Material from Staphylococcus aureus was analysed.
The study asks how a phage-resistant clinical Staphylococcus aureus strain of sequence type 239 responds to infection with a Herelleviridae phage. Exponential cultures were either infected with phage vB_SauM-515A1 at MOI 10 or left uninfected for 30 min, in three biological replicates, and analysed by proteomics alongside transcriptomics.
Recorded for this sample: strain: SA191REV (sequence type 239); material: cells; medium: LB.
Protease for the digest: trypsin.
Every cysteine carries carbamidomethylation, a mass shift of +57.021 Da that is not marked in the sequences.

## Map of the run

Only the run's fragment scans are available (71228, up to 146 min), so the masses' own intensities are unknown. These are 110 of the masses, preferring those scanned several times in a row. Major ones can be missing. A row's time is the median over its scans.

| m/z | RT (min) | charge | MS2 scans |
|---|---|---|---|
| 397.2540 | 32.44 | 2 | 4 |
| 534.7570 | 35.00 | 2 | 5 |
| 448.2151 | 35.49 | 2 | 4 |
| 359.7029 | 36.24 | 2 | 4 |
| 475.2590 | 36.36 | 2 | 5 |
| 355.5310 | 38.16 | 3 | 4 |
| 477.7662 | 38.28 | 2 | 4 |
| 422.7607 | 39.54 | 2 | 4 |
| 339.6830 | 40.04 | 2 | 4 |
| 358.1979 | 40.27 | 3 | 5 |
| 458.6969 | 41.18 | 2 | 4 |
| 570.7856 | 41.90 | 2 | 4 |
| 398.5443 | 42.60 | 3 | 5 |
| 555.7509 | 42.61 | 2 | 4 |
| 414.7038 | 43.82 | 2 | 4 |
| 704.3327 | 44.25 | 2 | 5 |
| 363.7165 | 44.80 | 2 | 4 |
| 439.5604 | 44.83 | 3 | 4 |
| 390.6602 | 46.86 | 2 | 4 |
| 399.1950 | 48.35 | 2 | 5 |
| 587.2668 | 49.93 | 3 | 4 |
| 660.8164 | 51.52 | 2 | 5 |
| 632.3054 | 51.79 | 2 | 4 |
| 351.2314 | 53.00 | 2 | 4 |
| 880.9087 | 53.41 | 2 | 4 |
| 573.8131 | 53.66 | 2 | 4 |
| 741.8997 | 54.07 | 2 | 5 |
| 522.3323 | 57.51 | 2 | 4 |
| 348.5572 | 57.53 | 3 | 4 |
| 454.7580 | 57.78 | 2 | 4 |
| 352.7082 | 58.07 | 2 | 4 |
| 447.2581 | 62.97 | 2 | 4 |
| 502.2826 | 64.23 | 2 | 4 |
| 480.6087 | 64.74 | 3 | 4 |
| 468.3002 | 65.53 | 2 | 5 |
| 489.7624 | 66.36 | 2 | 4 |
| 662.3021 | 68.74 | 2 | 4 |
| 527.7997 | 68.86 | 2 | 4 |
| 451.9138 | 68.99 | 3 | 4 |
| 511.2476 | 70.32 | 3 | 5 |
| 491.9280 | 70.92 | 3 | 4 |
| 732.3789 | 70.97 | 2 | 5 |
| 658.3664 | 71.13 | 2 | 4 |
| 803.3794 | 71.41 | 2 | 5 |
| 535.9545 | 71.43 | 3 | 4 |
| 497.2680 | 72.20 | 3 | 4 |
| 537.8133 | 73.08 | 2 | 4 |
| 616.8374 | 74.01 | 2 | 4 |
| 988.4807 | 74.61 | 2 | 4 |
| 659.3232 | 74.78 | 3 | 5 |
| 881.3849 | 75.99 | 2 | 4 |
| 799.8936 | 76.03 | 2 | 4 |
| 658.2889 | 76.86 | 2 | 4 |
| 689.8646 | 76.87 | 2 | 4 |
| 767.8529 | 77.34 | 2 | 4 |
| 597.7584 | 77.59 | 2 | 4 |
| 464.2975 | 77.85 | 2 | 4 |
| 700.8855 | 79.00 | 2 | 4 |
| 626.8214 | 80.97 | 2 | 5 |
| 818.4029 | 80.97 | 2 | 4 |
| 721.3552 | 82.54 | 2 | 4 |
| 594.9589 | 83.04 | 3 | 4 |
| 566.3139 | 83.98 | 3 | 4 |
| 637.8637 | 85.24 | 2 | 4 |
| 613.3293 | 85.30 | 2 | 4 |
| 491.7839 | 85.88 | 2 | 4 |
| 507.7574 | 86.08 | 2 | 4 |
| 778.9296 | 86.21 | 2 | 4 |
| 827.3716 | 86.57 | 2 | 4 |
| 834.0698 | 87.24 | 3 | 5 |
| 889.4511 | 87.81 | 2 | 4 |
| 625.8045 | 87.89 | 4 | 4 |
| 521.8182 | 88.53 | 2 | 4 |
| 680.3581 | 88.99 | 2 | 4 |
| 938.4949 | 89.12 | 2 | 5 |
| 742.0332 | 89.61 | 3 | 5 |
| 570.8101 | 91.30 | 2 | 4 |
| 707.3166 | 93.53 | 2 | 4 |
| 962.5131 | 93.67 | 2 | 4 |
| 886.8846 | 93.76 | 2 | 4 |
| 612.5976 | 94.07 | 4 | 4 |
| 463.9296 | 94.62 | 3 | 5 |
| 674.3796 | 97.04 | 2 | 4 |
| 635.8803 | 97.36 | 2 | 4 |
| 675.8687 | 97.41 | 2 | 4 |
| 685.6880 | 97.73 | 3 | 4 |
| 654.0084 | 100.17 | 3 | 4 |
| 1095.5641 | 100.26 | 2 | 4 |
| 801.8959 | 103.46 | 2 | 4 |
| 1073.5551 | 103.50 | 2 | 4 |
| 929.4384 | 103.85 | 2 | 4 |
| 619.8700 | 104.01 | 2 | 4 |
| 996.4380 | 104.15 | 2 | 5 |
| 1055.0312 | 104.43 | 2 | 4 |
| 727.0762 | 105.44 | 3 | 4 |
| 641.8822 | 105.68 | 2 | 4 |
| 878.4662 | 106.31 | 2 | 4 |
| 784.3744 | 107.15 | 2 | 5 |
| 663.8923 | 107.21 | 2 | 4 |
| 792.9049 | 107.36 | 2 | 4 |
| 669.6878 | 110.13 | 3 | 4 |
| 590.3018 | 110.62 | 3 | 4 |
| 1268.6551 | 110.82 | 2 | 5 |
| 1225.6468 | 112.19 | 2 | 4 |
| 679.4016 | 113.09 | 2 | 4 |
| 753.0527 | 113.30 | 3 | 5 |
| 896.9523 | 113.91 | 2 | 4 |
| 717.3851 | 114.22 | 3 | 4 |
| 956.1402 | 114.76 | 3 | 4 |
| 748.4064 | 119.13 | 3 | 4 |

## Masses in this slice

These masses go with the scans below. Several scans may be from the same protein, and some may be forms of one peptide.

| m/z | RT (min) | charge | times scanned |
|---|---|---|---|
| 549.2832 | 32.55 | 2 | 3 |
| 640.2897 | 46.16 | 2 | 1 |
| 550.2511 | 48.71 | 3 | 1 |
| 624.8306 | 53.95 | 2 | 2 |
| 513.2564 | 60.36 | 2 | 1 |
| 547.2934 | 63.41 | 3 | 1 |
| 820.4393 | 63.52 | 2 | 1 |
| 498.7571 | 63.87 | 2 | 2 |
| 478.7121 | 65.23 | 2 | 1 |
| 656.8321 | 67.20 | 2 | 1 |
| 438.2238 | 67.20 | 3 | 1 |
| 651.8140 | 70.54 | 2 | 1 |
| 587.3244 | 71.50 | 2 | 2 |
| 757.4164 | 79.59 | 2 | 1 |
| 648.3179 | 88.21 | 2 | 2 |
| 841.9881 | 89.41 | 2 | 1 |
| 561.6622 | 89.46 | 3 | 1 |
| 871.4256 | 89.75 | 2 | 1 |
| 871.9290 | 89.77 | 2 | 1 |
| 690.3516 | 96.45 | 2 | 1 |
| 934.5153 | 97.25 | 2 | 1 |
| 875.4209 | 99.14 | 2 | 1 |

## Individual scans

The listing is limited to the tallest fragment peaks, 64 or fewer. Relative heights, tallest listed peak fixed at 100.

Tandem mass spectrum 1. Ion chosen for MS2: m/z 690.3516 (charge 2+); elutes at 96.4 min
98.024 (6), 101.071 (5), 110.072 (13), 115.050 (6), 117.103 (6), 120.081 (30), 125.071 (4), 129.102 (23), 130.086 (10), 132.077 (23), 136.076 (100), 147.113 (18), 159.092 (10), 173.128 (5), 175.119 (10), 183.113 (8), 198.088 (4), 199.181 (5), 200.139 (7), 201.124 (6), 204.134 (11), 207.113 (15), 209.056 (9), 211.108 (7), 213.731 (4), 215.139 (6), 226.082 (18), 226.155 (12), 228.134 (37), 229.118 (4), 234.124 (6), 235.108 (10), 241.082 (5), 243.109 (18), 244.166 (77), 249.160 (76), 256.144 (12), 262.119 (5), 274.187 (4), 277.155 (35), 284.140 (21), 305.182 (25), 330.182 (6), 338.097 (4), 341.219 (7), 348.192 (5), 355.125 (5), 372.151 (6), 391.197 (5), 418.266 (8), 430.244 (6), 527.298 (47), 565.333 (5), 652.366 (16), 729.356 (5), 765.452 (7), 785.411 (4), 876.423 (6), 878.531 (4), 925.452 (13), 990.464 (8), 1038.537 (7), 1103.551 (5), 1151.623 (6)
Top hit: IYLNFSDPWPK 0.99
Matched peaks:
120.081  imm F
129.102  y1-H2O
130.086  y1-NH3
136.076  imm Y
147.113  y1
159.092  imm W
200.139  int(LN-CO)
207.113  int(FS-CO)
226.155  y2-H2O
228.134  int(LN)
234.124  int(NF-CO)
235.108  int(FS)
244.166  y2
249.160  a2
256.144  int(PW-CO)
262.119  int(NF)
277.155  b2
284.140  int(PW)
391.197  int(YLN)
430.244  y3
527.298  y4
729.356  y6
876.423  y7
990.464  y8
1103.551  y9
Looks chimeric with: NQEELISFITGK (2+), giving y2 204.134, b2 243.109, y3 305.182, b3 372.151, y4 418.266, y5 565.333, y6 652.366, y7 765.452, y8 878.531

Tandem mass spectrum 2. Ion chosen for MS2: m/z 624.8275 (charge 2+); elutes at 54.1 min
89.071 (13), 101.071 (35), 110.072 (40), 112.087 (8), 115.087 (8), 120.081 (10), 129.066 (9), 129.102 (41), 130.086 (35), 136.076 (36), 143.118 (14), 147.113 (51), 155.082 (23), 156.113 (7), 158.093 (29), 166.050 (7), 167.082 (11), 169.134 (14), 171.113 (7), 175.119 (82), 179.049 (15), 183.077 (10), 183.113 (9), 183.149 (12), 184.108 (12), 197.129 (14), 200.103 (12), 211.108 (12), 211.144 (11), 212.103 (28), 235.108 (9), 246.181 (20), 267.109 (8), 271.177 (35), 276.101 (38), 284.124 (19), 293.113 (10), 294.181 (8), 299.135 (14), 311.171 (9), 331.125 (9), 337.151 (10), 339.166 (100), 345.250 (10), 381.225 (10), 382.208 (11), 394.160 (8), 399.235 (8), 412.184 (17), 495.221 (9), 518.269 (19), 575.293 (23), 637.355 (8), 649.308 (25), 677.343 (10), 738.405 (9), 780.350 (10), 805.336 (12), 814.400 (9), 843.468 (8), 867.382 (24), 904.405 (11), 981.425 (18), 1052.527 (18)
Top hit: VPGEQTYEVVK 0.99
Matched peaks:
101.071  imm Q
129.102  y1-H2O
130.086  y1-NH3
136.076  imm Y
147.113  y1
169.134  a2
197.129  b2
246.181  y2
284.124  int(PGE)
345.250  y3
394.160  int(TYE)
412.184  int(PGEQ)
575.293  y10²⁺
637.355  y5
738.405  y6
904.405  b8
1052.527  y9

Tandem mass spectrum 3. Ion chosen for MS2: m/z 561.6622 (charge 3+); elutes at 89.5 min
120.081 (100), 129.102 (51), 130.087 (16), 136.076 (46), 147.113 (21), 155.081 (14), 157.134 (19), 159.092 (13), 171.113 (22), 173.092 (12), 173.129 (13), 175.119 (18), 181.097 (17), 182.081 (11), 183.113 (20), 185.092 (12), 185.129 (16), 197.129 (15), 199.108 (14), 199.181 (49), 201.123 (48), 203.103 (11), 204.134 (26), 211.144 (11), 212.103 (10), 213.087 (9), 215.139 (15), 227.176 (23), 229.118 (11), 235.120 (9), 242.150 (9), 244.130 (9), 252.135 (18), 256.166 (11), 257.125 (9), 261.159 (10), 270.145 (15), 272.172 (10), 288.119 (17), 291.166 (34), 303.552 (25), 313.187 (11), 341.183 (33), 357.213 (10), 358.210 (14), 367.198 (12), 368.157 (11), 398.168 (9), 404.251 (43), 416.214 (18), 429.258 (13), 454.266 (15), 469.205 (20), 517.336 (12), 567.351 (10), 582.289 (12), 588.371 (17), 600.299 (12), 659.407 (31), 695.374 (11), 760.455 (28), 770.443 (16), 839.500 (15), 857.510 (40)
Top hit: IITEGAGALPTAAILSGK 0.99
Matched peaks:
129.102  y1-H2O
130.087  y1-NH3
147.113  y1
199.181  a2
204.134  y2
227.176  b2
242.150  int(GAL)
244.130  int(TAA)
252.135  int(PTA-H2O)
256.166  int(AAI)
257.125  int(GAGA)
270.145  int(PTA)
288.119  int(TEG)
291.166  y3
313.187  int(AGAL)
341.183  int(PTAA)
357.213  int(TAAI)
404.251  y4
429.258  y9²⁺
454.266  int(PTAAI)
517.336  y5
567.351  int(PTAAIL)
588.371  y6
659.407  y7
695.374  b8-H2O
760.455  y8
839.500  y9-H2O
857.510  y9

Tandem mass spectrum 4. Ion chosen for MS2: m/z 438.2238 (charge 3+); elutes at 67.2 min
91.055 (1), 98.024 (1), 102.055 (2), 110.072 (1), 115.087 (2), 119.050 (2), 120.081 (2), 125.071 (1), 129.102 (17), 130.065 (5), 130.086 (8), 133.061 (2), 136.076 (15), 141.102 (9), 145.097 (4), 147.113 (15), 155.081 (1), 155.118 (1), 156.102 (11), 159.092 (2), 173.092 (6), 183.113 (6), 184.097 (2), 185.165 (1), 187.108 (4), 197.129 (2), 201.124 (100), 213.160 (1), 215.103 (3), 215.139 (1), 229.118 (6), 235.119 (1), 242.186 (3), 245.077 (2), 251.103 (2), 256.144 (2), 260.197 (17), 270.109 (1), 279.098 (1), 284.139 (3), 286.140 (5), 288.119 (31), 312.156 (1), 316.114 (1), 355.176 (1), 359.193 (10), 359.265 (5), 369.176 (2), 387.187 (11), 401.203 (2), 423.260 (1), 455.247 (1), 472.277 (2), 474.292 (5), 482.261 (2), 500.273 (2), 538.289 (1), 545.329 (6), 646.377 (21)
Top hit: YKPWAEDYLK 0.90
Matched peaks:
102.055  imm E
129.102  y1-H2O
130.086  y1-NH3
136.076  imm Y
147.113  y1
159.092  imm W
242.186  y2-H2O
260.197  y2
423.260  y3
538.289  y4

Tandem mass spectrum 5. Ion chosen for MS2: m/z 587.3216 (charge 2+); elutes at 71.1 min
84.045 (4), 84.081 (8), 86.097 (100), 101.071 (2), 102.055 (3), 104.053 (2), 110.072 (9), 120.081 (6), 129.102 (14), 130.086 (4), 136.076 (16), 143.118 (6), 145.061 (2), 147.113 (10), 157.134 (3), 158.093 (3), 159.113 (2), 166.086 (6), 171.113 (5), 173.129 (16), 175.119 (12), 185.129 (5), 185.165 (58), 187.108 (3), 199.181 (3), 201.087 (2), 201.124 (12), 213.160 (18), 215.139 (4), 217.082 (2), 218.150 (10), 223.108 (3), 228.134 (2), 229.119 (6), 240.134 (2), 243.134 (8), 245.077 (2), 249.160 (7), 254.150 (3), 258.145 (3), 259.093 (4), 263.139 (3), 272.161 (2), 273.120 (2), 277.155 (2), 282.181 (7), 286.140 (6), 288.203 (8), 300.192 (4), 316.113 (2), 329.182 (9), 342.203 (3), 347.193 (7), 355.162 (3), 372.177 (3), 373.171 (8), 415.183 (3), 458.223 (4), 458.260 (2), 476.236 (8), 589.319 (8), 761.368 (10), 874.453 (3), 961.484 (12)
Top hit: IVSLGDIEEAK 0.99
Matched peaks:
84.045  imm E-H2O
84.081  imm K-NH3
86.097  imm L/I
102.055  imm E
129.102  y1-H2O
130.086  y1-NH3
143.118  int(LG-CO)
147.113  y1
159.113  int(VS-CO)
171.113  int(LG)
185.165  a2
187.108  int(VS)
201.087  int(EA)
201.124  y2-NH3
213.160  b2
215.139  int(IE-CO)
218.150  y2
229.119  int(DI)
240.134  int(SLG-H2O)
243.134  int(IE)
258.145  int(SLG)
259.093  int(EE)
282.181  b3-H2O
286.140  int(LGD)
300.192  b3
329.182  y3-H2O
347.193  y3
372.177  int(IEE)
373.171  int(SLGD)
415.183  int(GDIE)
458.223  y4-H2O
476.236  y4
589.319  y5
761.368  y7
874.453  y8
961.484  y9

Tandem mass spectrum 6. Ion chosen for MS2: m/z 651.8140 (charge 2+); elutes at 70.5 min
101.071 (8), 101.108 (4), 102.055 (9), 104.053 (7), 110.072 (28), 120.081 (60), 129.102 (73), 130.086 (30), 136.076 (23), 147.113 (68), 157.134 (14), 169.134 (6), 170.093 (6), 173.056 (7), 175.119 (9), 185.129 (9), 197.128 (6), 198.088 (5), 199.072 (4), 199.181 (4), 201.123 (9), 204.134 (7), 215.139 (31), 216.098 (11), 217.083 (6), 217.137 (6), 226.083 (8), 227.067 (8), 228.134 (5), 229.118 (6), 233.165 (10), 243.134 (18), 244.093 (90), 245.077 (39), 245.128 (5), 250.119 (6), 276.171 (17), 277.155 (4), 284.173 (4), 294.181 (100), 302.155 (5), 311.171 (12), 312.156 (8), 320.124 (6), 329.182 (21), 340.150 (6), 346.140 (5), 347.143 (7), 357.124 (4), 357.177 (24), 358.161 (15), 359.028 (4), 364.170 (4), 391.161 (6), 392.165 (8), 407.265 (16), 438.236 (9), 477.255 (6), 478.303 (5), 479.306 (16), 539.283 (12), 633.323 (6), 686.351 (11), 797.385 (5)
Top hit: LENMQFTGSFK isolated at M+1 0.99
Matched peaks:
101.071  imm Q
101.108  imm K
102.055  imm E
104.053  imm M
120.081  imm F
129.102  y1-H2O
130.086  y1-NH3
147.113  y1
215.139  a2
216.098  int(EN-CO)
226.083  int(EN-H2O)
243.134  b2
244.093  int(EN)
276.171  y2-H2O
277.155  y2-NH3
294.181  y2
329.182  a3
340.150  b3-NH3
357.177  b3
438.236  y4
539.283  y5
686.351  y6
797.385  y7-NH3

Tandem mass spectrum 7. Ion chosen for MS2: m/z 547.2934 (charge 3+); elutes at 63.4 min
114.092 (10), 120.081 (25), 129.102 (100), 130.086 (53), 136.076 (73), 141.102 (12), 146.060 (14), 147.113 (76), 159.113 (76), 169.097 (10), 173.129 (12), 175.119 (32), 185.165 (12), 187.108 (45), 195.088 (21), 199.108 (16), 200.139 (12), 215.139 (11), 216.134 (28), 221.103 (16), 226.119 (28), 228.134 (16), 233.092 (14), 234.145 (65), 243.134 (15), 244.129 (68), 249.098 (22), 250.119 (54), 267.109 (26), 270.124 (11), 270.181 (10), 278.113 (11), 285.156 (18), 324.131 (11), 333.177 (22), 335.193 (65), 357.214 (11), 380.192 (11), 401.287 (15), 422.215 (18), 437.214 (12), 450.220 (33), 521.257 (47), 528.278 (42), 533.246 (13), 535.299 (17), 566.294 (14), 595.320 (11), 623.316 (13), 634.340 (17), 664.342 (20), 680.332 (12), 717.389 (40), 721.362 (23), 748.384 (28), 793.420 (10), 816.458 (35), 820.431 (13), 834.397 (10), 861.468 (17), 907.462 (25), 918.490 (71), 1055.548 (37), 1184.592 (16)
Top hit: VSGVIEHGLNIADTSK 0.99
Matched peaks:
129.102  y1-H2O
130.086  y1-NH3
147.113  y1
159.113  a2
169.097  b2-H2O
187.108  b2
195.088  int(HG)
200.139  int(LN-CO)
215.139  int(IE-CO)
216.134  a3
226.119  b3-H2O
228.134  int(LN)
234.145  y2
243.134  int(IE)
244.129  b3
249.098  int(EH-H2O)
267.109  int(EH)
270.181  int(GVI)
285.156  int(GLN)
324.131  int(EHG)
335.193  y3
357.214  int(SGVI)
380.192  int(IEH)
422.215  int(HGLN)
437.214  int(IEHG)
450.220  y4
521.257  y5
528.278  y10²⁺
634.340  y6
748.384  y7
820.431  precursor²⁺
861.468  y8
918.490  y9
1055.548  y10
1184.592  y11

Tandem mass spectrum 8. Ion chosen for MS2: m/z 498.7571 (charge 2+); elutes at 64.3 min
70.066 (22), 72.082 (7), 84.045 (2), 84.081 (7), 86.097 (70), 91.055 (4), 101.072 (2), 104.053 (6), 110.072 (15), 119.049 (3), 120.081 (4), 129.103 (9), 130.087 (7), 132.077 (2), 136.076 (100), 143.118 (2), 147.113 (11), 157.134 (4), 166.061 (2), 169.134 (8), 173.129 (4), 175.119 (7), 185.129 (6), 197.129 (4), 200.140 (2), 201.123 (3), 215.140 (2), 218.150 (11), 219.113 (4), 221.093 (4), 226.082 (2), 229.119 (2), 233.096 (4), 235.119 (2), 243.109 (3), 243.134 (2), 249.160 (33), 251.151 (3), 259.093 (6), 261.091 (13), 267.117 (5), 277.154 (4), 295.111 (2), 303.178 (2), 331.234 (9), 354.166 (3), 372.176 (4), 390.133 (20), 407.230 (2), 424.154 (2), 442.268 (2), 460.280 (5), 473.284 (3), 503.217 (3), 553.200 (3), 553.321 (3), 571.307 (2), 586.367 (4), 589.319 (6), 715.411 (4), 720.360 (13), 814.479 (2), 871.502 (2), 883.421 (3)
Top hit: LYMEELAK 0.99
Matched peaks:
84.045  imm E-H2O
84.081  imm K-NH3
86.097  imm L/I
104.053  imm M
129.103  y1-H2O
130.087  y1-NH3
136.076  imm Y
147.113  y1
157.134  int(LA-CO)
185.129  int(LA)
200.140  y2-H2O
201.123  y2-NH3
215.140  int(EL-CO)
218.150  y2
233.096  int(ME-CO)
243.134  int(EL)
249.160  a2
259.093  int(EE)
261.091  int(ME)
267.117  int(YM-CO)
277.154  b2
295.111  int(YM)
331.234  y3
354.166  int(EEL-H2O)
372.176  int(EEL)
390.133  int(MEE)
424.154  int(YME)
442.268  y4-H2O
460.280  y4
503.217  int(MEEL)
553.200  int(YMEE)
571.307  y5-H2O
589.319  y5
720.360  y6
883.421  y7

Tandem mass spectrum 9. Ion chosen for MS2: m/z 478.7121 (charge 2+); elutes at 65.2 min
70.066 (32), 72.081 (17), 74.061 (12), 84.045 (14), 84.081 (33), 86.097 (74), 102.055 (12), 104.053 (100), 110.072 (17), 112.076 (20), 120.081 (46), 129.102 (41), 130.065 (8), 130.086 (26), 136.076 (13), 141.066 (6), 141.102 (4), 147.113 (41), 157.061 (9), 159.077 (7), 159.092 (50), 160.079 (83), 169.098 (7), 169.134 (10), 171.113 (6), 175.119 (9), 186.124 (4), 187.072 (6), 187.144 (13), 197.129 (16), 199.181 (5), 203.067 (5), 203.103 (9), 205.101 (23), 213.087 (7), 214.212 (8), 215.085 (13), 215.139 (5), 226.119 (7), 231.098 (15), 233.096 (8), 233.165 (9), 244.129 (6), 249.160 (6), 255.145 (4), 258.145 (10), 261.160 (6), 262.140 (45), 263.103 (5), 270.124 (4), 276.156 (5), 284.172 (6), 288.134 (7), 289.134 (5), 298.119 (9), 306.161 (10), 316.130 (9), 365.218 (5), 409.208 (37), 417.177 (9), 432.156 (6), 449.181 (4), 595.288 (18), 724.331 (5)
Top hit: MTEWFDK 0.99
Matched peaks:
74.061  imm T
84.045  imm E-H2O
84.081  imm K-NH3
102.055  imm E
104.053  imm M
120.081  imm F
129.102  y1-H2O
130.086  y1-NH3
147.113  y1
159.092  imm W
205.101  a2
215.085  b2-H2O
233.096  b2
244.129  y2-H2O
262.140  y2
409.208  y3
417.177  int(TEW)
449.181  int(WFD)
595.288  y4
724.331  y5

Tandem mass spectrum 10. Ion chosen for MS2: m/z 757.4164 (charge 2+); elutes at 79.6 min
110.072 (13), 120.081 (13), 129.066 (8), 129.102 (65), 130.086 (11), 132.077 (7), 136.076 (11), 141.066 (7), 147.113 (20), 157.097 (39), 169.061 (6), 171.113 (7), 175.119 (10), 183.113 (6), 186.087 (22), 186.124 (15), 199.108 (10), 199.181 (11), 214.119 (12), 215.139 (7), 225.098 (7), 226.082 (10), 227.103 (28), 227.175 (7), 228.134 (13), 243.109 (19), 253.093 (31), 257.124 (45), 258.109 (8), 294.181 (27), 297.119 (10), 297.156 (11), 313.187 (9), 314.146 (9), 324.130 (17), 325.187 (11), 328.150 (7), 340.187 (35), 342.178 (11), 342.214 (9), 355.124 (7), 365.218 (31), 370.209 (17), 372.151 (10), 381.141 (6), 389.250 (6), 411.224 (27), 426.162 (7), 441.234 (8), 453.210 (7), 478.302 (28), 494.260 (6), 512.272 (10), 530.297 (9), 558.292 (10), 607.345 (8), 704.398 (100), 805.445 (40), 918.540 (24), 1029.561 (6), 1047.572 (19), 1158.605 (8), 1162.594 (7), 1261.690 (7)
Top hit: NVVALVSGGNVDLTR 0.40; or something unlisted 0.60
Matched peaks:
175.119  y1
186.124  a2
214.119  b2
313.187  b3
389.250  y3

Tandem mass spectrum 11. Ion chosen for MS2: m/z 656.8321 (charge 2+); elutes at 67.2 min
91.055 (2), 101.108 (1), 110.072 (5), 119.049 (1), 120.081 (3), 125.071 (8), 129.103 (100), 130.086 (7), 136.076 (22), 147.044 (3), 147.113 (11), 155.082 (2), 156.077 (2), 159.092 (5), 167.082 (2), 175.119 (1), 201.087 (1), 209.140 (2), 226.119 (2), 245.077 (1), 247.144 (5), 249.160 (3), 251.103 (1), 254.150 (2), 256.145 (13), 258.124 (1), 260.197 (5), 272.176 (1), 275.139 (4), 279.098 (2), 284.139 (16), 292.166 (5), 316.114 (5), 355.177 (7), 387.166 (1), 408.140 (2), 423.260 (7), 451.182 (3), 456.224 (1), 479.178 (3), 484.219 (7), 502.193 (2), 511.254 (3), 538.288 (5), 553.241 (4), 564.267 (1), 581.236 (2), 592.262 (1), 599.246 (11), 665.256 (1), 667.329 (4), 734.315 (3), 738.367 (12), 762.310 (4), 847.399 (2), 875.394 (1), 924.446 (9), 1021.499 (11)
Same neutral mass as scan 4, in a different charge state and at about the same time. The peaks in common include scan 4's y1, y2, y3 and y4.
Top hit: YKPWAEDYLK 0.99
Matched peaks:
101.108  imm K
129.103  y1-H2O
130.086  y1-NH3
136.076  imm Y
147.113  y1
159.092  imm W
260.197  y2
275.139  b2-NH3
292.166  b2
316.114  int(AED)
355.177  int(PWA)
387.166  int(WAE)
408.140  int(EDY)
423.260  y3
479.178  int(AEDY)
484.219  int(PWAE)
502.193  int(WAED)
511.254  y8²⁺
538.288  y4
599.246  int(PWAED)
667.329  y5
738.367  y6
762.310  int(PWAEDY)
924.446  y7
1021.499  y8

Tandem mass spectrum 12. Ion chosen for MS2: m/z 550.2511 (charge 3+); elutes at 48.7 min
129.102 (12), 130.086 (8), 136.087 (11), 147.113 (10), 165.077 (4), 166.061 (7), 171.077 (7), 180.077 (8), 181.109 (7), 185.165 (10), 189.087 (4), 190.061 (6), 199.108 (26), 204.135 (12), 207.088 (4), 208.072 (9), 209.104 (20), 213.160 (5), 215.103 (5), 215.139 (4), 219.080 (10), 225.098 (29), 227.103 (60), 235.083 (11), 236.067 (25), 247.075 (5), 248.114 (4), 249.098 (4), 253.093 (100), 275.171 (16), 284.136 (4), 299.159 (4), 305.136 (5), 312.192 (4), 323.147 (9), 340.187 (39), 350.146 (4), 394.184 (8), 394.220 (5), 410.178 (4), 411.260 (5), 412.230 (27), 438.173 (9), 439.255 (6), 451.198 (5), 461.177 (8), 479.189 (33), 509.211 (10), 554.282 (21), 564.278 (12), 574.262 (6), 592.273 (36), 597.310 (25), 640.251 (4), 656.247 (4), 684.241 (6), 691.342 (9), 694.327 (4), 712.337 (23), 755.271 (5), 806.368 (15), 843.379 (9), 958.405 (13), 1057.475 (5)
Top hit: DHPELVDMDGQHAGK 0.99
Matched peaks:
129.102  y1-H2O
130.086  y1-NH3
147.113  y1
181.109  int(HA-CO)
185.165  int(LV-CO)
199.108  int(PE-CO)
204.135  y2
209.104  int(HA)
213.160  int(LV)
215.103  int(VD)
219.080  int(DM-CO)
225.098  a2
227.103  int(PE)
235.083  b2-H2O
247.075  int(DM)
253.093  b2
275.171  y3
299.159  y6²⁺
323.147  int(GQH)
340.187  int(PEL)
350.146  b3
394.184  int(GQHA)
394.220  y4-H2O
412.230  y4
438.173  int(DGQH)
439.255  int(PELV)
461.177  b4-H2O
479.189  b4
554.282  int(PELVD)
564.278  a5
574.262  b5-H2O
592.273  b5
597.310  y6
691.342  b6
694.327  y7-H2O
712.337  y7
806.368  b7
843.379  y8
958.405  y9
1057.475  y10

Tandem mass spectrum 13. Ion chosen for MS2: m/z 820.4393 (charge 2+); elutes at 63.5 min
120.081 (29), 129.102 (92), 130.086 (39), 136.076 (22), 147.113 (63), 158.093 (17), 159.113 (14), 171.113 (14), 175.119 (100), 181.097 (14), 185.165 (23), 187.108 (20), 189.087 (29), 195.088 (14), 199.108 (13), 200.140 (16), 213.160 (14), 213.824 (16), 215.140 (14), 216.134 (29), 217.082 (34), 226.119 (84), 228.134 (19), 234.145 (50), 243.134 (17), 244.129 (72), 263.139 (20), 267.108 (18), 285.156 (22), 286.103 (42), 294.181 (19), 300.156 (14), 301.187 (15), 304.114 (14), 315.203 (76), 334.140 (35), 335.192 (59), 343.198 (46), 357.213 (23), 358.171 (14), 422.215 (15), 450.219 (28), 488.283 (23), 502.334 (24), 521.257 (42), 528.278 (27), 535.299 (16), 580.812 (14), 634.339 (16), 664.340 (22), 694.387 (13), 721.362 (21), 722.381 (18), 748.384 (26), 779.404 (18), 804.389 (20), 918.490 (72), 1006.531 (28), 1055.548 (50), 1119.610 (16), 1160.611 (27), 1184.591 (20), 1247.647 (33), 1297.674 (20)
The same neutral mass as scan 7, in a different charge state and at about the same time. The peaks in common include that scan's y4, y5, y6, y7, y9, y10, y10²⁺ and y11.
Top hit: VSGVIEHGLNIADTSK 0.99
Matched peaks:
129.102  y1-H2O
130.086  y1-NH3
147.113  y1
159.113  a2
171.113  int(GL)
185.165  int(VI-CO)
187.108  b2
189.087  int(TS)
195.088  int(HG)
200.140  int(LN-CO)
213.160  int(VI)
215.140  int(IE-CO)
216.134  a3
217.082  int(DT)
226.119  b3-H2O
228.134  int(LN)
234.145  y2
243.134  int(IE)
244.129  b3
267.108  int(EH)
285.156  int(GLN)
286.103  int(DTS-H2O)
300.156  int(IAD)
304.114  int(DTS)
315.203  a4
335.192  y3
343.198  b4
357.213  int(SGVI)
422.215  int(HGLN)
450.219  y4
521.257  y5
528.278  y10²⁺
634.339  y6
694.387  a7
722.381  b7
748.384  y7
779.404  b8
918.490  y9
1006.531  b10
1055.548  y10
1119.610  b11
1184.591  y11
1297.674  y12

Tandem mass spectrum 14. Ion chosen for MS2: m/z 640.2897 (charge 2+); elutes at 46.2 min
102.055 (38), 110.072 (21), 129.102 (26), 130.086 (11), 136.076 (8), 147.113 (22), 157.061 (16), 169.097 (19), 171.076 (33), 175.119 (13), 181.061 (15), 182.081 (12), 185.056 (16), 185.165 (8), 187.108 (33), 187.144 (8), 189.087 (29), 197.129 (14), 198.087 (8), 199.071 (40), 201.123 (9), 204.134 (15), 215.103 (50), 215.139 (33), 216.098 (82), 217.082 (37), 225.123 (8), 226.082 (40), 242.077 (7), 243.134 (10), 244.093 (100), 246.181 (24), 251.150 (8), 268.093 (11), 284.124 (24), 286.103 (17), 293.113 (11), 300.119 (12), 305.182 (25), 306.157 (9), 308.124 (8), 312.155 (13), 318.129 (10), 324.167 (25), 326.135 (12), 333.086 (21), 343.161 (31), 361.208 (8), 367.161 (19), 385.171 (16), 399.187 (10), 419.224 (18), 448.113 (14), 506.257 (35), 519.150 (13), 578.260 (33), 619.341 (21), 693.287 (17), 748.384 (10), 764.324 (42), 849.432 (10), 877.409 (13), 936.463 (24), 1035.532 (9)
Top hit: VDSTIADGCDVK 0.90
Matched peaks:
129.102  y1-H2O
130.086  y1-NH3
147.113  y1
187.108  a2
215.103  b2
244.093  int(ADG)
246.181  y2
284.124  b3-H2O
333.086  int(DGC)
361.208  y3
385.171  b4-H2O
448.113  int(DGCD)
578.260  y5
693.287  y6
764.324  y7
877.409  y8

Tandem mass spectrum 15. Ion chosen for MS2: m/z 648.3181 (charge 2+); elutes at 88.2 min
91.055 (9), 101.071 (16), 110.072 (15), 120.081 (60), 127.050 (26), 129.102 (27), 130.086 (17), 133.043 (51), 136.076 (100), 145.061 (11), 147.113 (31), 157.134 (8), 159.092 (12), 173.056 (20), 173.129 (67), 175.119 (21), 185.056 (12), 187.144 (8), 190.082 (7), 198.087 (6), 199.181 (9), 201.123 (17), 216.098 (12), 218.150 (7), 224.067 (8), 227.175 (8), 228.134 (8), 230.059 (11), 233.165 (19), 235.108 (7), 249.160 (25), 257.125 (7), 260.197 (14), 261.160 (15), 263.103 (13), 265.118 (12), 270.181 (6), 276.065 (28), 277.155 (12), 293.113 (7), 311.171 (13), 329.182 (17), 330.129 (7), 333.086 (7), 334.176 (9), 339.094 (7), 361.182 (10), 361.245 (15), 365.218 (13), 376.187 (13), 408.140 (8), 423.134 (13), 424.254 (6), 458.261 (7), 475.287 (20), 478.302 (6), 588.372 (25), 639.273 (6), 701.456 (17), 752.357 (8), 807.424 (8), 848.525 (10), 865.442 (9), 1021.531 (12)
Top hit: GDCDFLLNTLK 0.99
Matched peaks:
120.081  imm F
129.102  y1-H2O
130.086  y1-NH3
133.043  imm C(cam)
145.061  a2
147.113  y1
173.056  b2
260.197  y2
311.171  int(LNT-H2O)
329.182  int(LNT)
333.086  b3
361.245  y3
376.187  int(DFL)
423.134  int(CDF)
458.261  y4-NH3
475.287  y4
588.372  y5
701.456  y6
848.525  y7

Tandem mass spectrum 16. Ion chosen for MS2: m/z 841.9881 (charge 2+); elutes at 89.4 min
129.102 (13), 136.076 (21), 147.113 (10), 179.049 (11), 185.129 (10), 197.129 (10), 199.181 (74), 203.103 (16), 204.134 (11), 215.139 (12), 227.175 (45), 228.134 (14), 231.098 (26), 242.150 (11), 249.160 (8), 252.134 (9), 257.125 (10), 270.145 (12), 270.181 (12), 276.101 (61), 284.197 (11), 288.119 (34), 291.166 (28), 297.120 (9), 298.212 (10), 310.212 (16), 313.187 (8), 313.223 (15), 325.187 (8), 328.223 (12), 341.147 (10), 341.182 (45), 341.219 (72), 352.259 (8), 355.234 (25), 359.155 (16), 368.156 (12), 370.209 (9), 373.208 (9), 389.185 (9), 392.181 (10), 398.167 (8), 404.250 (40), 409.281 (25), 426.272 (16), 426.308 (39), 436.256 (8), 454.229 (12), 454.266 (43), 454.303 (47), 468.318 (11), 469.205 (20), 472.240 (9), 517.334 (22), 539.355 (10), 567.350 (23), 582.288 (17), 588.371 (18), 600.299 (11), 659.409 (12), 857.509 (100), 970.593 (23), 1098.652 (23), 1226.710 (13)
The same neutral mass as scan 3, at another charge and at about the same time. Shared peaks include scan 3's y1, y2, y3, y4, y5, y6, y7 and y9.
Top hit: IITEGAGALPTAAILSGK 0.99
Matched peaks:
129.102  y1-H2O
147.113  y1
199.181  a2
204.134  y2
227.175  b2
242.150  int(GAL)
252.134  int(PTA-H2O)
257.125  int(GAGA)
270.145  int(PTA)
288.119  int(TEG)
291.166  y3
298.212  int(AIL)
310.212  b3-H2O
313.187  int(AGAL)
328.223  b3
341.182  int(PTAA)
359.155  int(TEGA)
404.250  y4
454.266  int(PTAAI)
517.334  y5
567.350  int(PTAAIL)
588.371  y6
659.409  y7
857.509  y9
970.593  y10
1098.652  y12
1226.710  y14

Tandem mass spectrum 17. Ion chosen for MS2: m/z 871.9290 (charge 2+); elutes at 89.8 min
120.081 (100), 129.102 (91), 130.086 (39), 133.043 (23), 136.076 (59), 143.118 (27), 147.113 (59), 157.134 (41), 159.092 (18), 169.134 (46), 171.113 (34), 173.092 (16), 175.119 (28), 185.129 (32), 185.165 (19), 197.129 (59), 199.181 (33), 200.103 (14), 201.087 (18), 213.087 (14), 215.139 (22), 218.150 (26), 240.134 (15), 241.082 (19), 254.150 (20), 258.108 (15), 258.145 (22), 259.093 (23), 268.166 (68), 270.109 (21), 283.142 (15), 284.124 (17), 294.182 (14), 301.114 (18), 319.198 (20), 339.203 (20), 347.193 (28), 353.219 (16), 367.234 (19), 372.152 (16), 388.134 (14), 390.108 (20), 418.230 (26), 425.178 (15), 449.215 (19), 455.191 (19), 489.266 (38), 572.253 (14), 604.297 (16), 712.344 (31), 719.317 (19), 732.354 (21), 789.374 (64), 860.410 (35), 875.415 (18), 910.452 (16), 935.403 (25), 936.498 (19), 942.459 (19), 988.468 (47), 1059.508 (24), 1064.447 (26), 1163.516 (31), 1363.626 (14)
Top hit: IICNDAIELNEYFK isolated at M+1 0.45; or something unlisted 0.55
Matched peaks:
120.081  imm F
129.102  y1-H2O
130.086  y1-NH3
133.043  imm C(cam)
136.076  imm Y
147.113  y1
199.181  a2
294.182  y2
942.459  y7

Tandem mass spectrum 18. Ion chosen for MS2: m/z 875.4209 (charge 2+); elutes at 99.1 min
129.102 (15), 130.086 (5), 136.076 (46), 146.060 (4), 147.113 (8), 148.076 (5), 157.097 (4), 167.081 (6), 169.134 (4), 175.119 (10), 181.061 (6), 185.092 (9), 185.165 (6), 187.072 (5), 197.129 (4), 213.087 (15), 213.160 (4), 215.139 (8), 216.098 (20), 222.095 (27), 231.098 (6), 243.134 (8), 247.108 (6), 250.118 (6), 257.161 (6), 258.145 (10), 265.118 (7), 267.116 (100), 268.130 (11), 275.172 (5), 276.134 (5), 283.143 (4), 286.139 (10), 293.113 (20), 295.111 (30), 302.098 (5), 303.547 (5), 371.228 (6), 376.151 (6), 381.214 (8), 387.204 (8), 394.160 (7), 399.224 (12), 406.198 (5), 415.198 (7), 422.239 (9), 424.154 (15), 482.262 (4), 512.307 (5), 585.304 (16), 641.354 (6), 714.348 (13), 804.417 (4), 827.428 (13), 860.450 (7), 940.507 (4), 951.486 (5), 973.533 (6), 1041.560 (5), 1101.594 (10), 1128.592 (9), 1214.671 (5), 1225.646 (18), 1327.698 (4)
Top hit: no confident match

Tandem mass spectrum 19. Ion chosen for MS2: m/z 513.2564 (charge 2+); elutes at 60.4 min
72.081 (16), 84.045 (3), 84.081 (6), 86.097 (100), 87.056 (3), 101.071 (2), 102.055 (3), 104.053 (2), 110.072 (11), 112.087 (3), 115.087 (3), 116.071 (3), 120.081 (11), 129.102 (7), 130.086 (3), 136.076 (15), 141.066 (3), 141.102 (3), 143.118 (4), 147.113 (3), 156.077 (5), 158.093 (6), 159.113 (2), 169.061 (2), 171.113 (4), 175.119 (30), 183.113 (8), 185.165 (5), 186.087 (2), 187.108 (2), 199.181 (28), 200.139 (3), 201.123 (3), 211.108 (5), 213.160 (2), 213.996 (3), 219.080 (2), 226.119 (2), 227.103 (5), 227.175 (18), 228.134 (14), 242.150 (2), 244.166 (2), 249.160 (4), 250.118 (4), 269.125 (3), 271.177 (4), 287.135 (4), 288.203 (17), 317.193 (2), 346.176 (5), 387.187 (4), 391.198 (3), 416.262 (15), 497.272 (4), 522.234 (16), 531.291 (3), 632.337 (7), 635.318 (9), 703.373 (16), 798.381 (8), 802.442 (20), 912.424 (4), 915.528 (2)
Top hit: INYISMER 0.99
Matched peaks:
84.045  imm E-H2O
86.097  imm L/I
87.056  imm N
102.055  imm E
104.053  imm M
112.087  imm R-NH3
136.076  imm Y
158.093  y1-NH3
175.119  y1
183.113  int(IS-H2O)
200.139  a2
201.123  int(IS)
211.108  b2-NH3
219.080  int(SM)
228.134  b2
287.135  y2-NH3
391.198  b3
522.234  y4
635.318  y5
798.381  y6
912.424  y7

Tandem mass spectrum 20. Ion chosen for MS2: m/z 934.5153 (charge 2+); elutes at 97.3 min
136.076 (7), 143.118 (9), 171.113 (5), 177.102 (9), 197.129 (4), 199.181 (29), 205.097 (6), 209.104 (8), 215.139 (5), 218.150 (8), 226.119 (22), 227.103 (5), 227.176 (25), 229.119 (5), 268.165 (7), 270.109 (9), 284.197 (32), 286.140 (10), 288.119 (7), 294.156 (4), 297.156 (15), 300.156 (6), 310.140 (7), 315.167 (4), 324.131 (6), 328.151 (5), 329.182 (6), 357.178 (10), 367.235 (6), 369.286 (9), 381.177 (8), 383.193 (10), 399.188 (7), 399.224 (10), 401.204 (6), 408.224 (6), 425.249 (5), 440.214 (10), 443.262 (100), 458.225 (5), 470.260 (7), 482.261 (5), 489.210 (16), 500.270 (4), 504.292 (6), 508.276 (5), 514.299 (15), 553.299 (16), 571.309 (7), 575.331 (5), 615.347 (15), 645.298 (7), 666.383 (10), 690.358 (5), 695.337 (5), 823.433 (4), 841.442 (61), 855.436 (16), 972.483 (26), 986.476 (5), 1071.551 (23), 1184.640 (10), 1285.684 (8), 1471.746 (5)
Top hit: LLGIDATIVMPETAPQAK 0.99
Matched peaks:
143.118  int(LG-CO)
171.113  int(LG)
197.129  int(TI-H2O)
199.181  a2
215.139  int(TI)
218.150  y2
226.119  int(PQ)
227.103  int(PE)
227.176  b2
229.119  int(ID)
270.109  int(DAT-H2O)
284.197  b3
286.140  int(GID)
288.119  int(DAT)
297.156  int(APQ)
300.156  int(IDA)
310.140  int(PET-H2O)
328.151  int(PET)
329.182  y3-NH3
357.178  int(GIDA)
399.188  int(PETA)
399.224  int(LGID)
401.204  int(IDAT)
425.249  y4-H2O
443.262  y4
514.299  y5
615.347  y6
666.383  b7-H2O
823.433  y8-H2O
841.442  y8
972.483  y9
1071.551  y10
1184.640  y11
1285.684  y12
1471.746  y14

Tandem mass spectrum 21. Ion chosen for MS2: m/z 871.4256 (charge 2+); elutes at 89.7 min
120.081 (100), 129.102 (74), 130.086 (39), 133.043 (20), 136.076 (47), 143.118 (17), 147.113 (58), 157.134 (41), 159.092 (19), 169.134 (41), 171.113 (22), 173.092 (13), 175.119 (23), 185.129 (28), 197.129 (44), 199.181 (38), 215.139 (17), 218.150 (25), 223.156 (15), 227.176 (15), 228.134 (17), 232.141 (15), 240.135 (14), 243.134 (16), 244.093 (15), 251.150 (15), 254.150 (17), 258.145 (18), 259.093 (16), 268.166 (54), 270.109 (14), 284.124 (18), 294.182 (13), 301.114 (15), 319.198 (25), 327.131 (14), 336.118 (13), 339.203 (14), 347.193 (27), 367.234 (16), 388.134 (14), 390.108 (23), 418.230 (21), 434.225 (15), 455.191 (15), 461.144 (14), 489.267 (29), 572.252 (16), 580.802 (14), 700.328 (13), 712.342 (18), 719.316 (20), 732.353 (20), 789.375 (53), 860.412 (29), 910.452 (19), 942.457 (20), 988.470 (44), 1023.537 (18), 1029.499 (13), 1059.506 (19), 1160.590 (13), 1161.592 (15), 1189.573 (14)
Top hit: IICNDAIELNEYFK 0.90
Matched peaks:
120.081  imm F
129.102  y1-H2O
130.086  y1-NH3
133.043  imm C(cam)
136.076  imm Y
147.113  y1
199.181  a2
227.176  b2
294.182  y2
301.114  int(NDA)
390.108  int(CND)
461.144  int(CNDA)
700.328  y5
942.457  y7
Looks chimeric with: AIEEEFGVTAAAPVAVAGAAGGADAAAEK (3+), giving b2 185.129, y3 347.193, y4 418.230, y5 489.267, b5 572.252, y8 732.353, y9 789.375, y10 860.412, y12 988.470, y13 1059.506, b12 1189.573

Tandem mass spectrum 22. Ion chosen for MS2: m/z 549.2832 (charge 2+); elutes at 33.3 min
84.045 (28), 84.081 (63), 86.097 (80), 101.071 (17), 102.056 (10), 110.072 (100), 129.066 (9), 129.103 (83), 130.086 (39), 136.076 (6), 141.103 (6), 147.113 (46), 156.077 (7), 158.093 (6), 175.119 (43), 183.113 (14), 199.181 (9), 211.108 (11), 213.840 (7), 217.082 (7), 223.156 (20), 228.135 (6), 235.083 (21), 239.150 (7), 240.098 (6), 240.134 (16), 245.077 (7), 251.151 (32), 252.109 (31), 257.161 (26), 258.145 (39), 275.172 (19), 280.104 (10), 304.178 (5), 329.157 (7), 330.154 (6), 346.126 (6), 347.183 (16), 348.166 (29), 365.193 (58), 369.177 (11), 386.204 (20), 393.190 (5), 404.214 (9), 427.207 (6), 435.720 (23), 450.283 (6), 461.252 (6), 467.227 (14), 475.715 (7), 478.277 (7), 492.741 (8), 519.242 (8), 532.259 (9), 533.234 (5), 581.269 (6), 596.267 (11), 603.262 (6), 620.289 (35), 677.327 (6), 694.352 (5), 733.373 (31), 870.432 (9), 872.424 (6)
Top hit: INHLTDEQK 0.99
Matched peaks:
84.045  imm E-H2O
84.081  imm K-NH3
86.097  imm L/I
101.071  imm Q
102.056  imm E
110.072  imm H
129.103  y1-H2O
130.086  y1-NH3
147.113  y1
211.108  b2-NH3
217.082  int(TD)
223.156  int(HL-CO)
228.135  b2
245.077  int(DE)
251.151  int(HL)
252.109  int(NH)
257.161  y2-H2O
258.145  y2-NH3
275.172  y2
346.126  int(TDE)
347.183  b3-H2O
348.166  b3-NH3
365.193  b3
386.204  y3-H2O
404.214  y3
427.207  y7-NH3²⁺
435.720  y7²⁺
450.283  a4
461.252  b4-NH3
467.227  b8-H2O²⁺
478.277  b4
492.741  y8²⁺
519.242  y4
603.262  y5-NH3
620.289  y5
677.327  b6-NH3
694.352  b6
733.373  y6
870.432  y7

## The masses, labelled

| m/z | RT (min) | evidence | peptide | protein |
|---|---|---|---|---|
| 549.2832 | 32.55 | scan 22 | INHLTDEQK | L-threonine dehydratase catabolic TdcB (X5DUS6) |
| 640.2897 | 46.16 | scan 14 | VDSTIADGCDVK | L-threonine dehydratase catabolic TdcB (X5DUS6) |
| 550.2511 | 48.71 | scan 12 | DHPELVDMDGQHAGK | a variant or close relative of trmB |
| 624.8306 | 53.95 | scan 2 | VPGEQTYEVVK | L-threonine dehydratase catabolic TdcB (X5DUS6) |
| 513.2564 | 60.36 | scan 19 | INYISMER | trmB |
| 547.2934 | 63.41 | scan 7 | VSGVIEHGLNIADTSK | L-threonine dehydratase catabolic TdcB (X5DUS6) |
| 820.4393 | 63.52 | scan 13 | VSGVIEHGLNIADTSK | L-threonine dehydratase catabolic TdcB (X5DUS6) |
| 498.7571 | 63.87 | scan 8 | LYMEELAK | L-threonine dehydratase catabolic TdcB (X5DUS6) |
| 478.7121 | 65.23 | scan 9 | MTEWFDK | trmB |
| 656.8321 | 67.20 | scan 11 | YKPWAEDYLK | trmB |
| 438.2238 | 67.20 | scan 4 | YKPWAEDYLK | trmB |
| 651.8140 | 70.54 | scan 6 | LENMQFTGSFK isolated at M+1 | L-threonine dehydratase catabolic TdcB (X5DUS6) |
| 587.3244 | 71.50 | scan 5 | IVSLGDIEEAK | L-threonine dehydratase catabolic TdcB (X5DUS6) |
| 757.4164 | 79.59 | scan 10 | NVVALVSGGNVDLTR (only a guess) | L-threonine dehydratase catabolic TdcB (X5DUS6), if the peptide is right |
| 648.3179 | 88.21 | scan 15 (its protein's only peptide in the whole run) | GDCDFLLNTLK | Phage protein (A0A8S1I7F5) (rests on one peptide) |
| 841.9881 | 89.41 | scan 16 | IITEGAGALPTAAILSGK | L-threonine dehydratase catabolic TdcB (X5DUS6) |
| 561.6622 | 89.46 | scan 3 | IITEGAGALPTAAILSGK | L-threonine dehydratase catabolic TdcB (X5DUS6) |
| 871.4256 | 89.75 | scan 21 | IICNDAIELNEYFK | trmB |
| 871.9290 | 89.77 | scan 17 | IICNDAIELNEYFK isolated at M+1 (only a guess) | trmB, if the peptide is right |
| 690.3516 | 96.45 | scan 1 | IYLNFSDPWPK | trmB |
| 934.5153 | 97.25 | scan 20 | LLGIDATIVMPETAPQAK | L-threonine dehydratase catabolic TdcB (X5DUS6) |
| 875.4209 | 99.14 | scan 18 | unlabelled | - |

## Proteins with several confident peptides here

- Scans 1, 4, 9, 11, 12, 19 and 21: 6 peptides of tRNA (guanine-N(7)-)-methyltransferase (trmB, P67500) or of its close relatives. Scan 17 may belong here too.
- Scans 2, 3, 5, 6, 7, 8, 13, 14, 16, 20 and 22: 9 peptides of L-threonine dehydratase catabolic TdcB (ilvA_1, X5DUS6). These scans cover residues 13-23, 54-64, 72-80, 102-119, 142-149, 236-258, 285-302 and 327-342 of its 346 residues. Scan 10 may belong here too.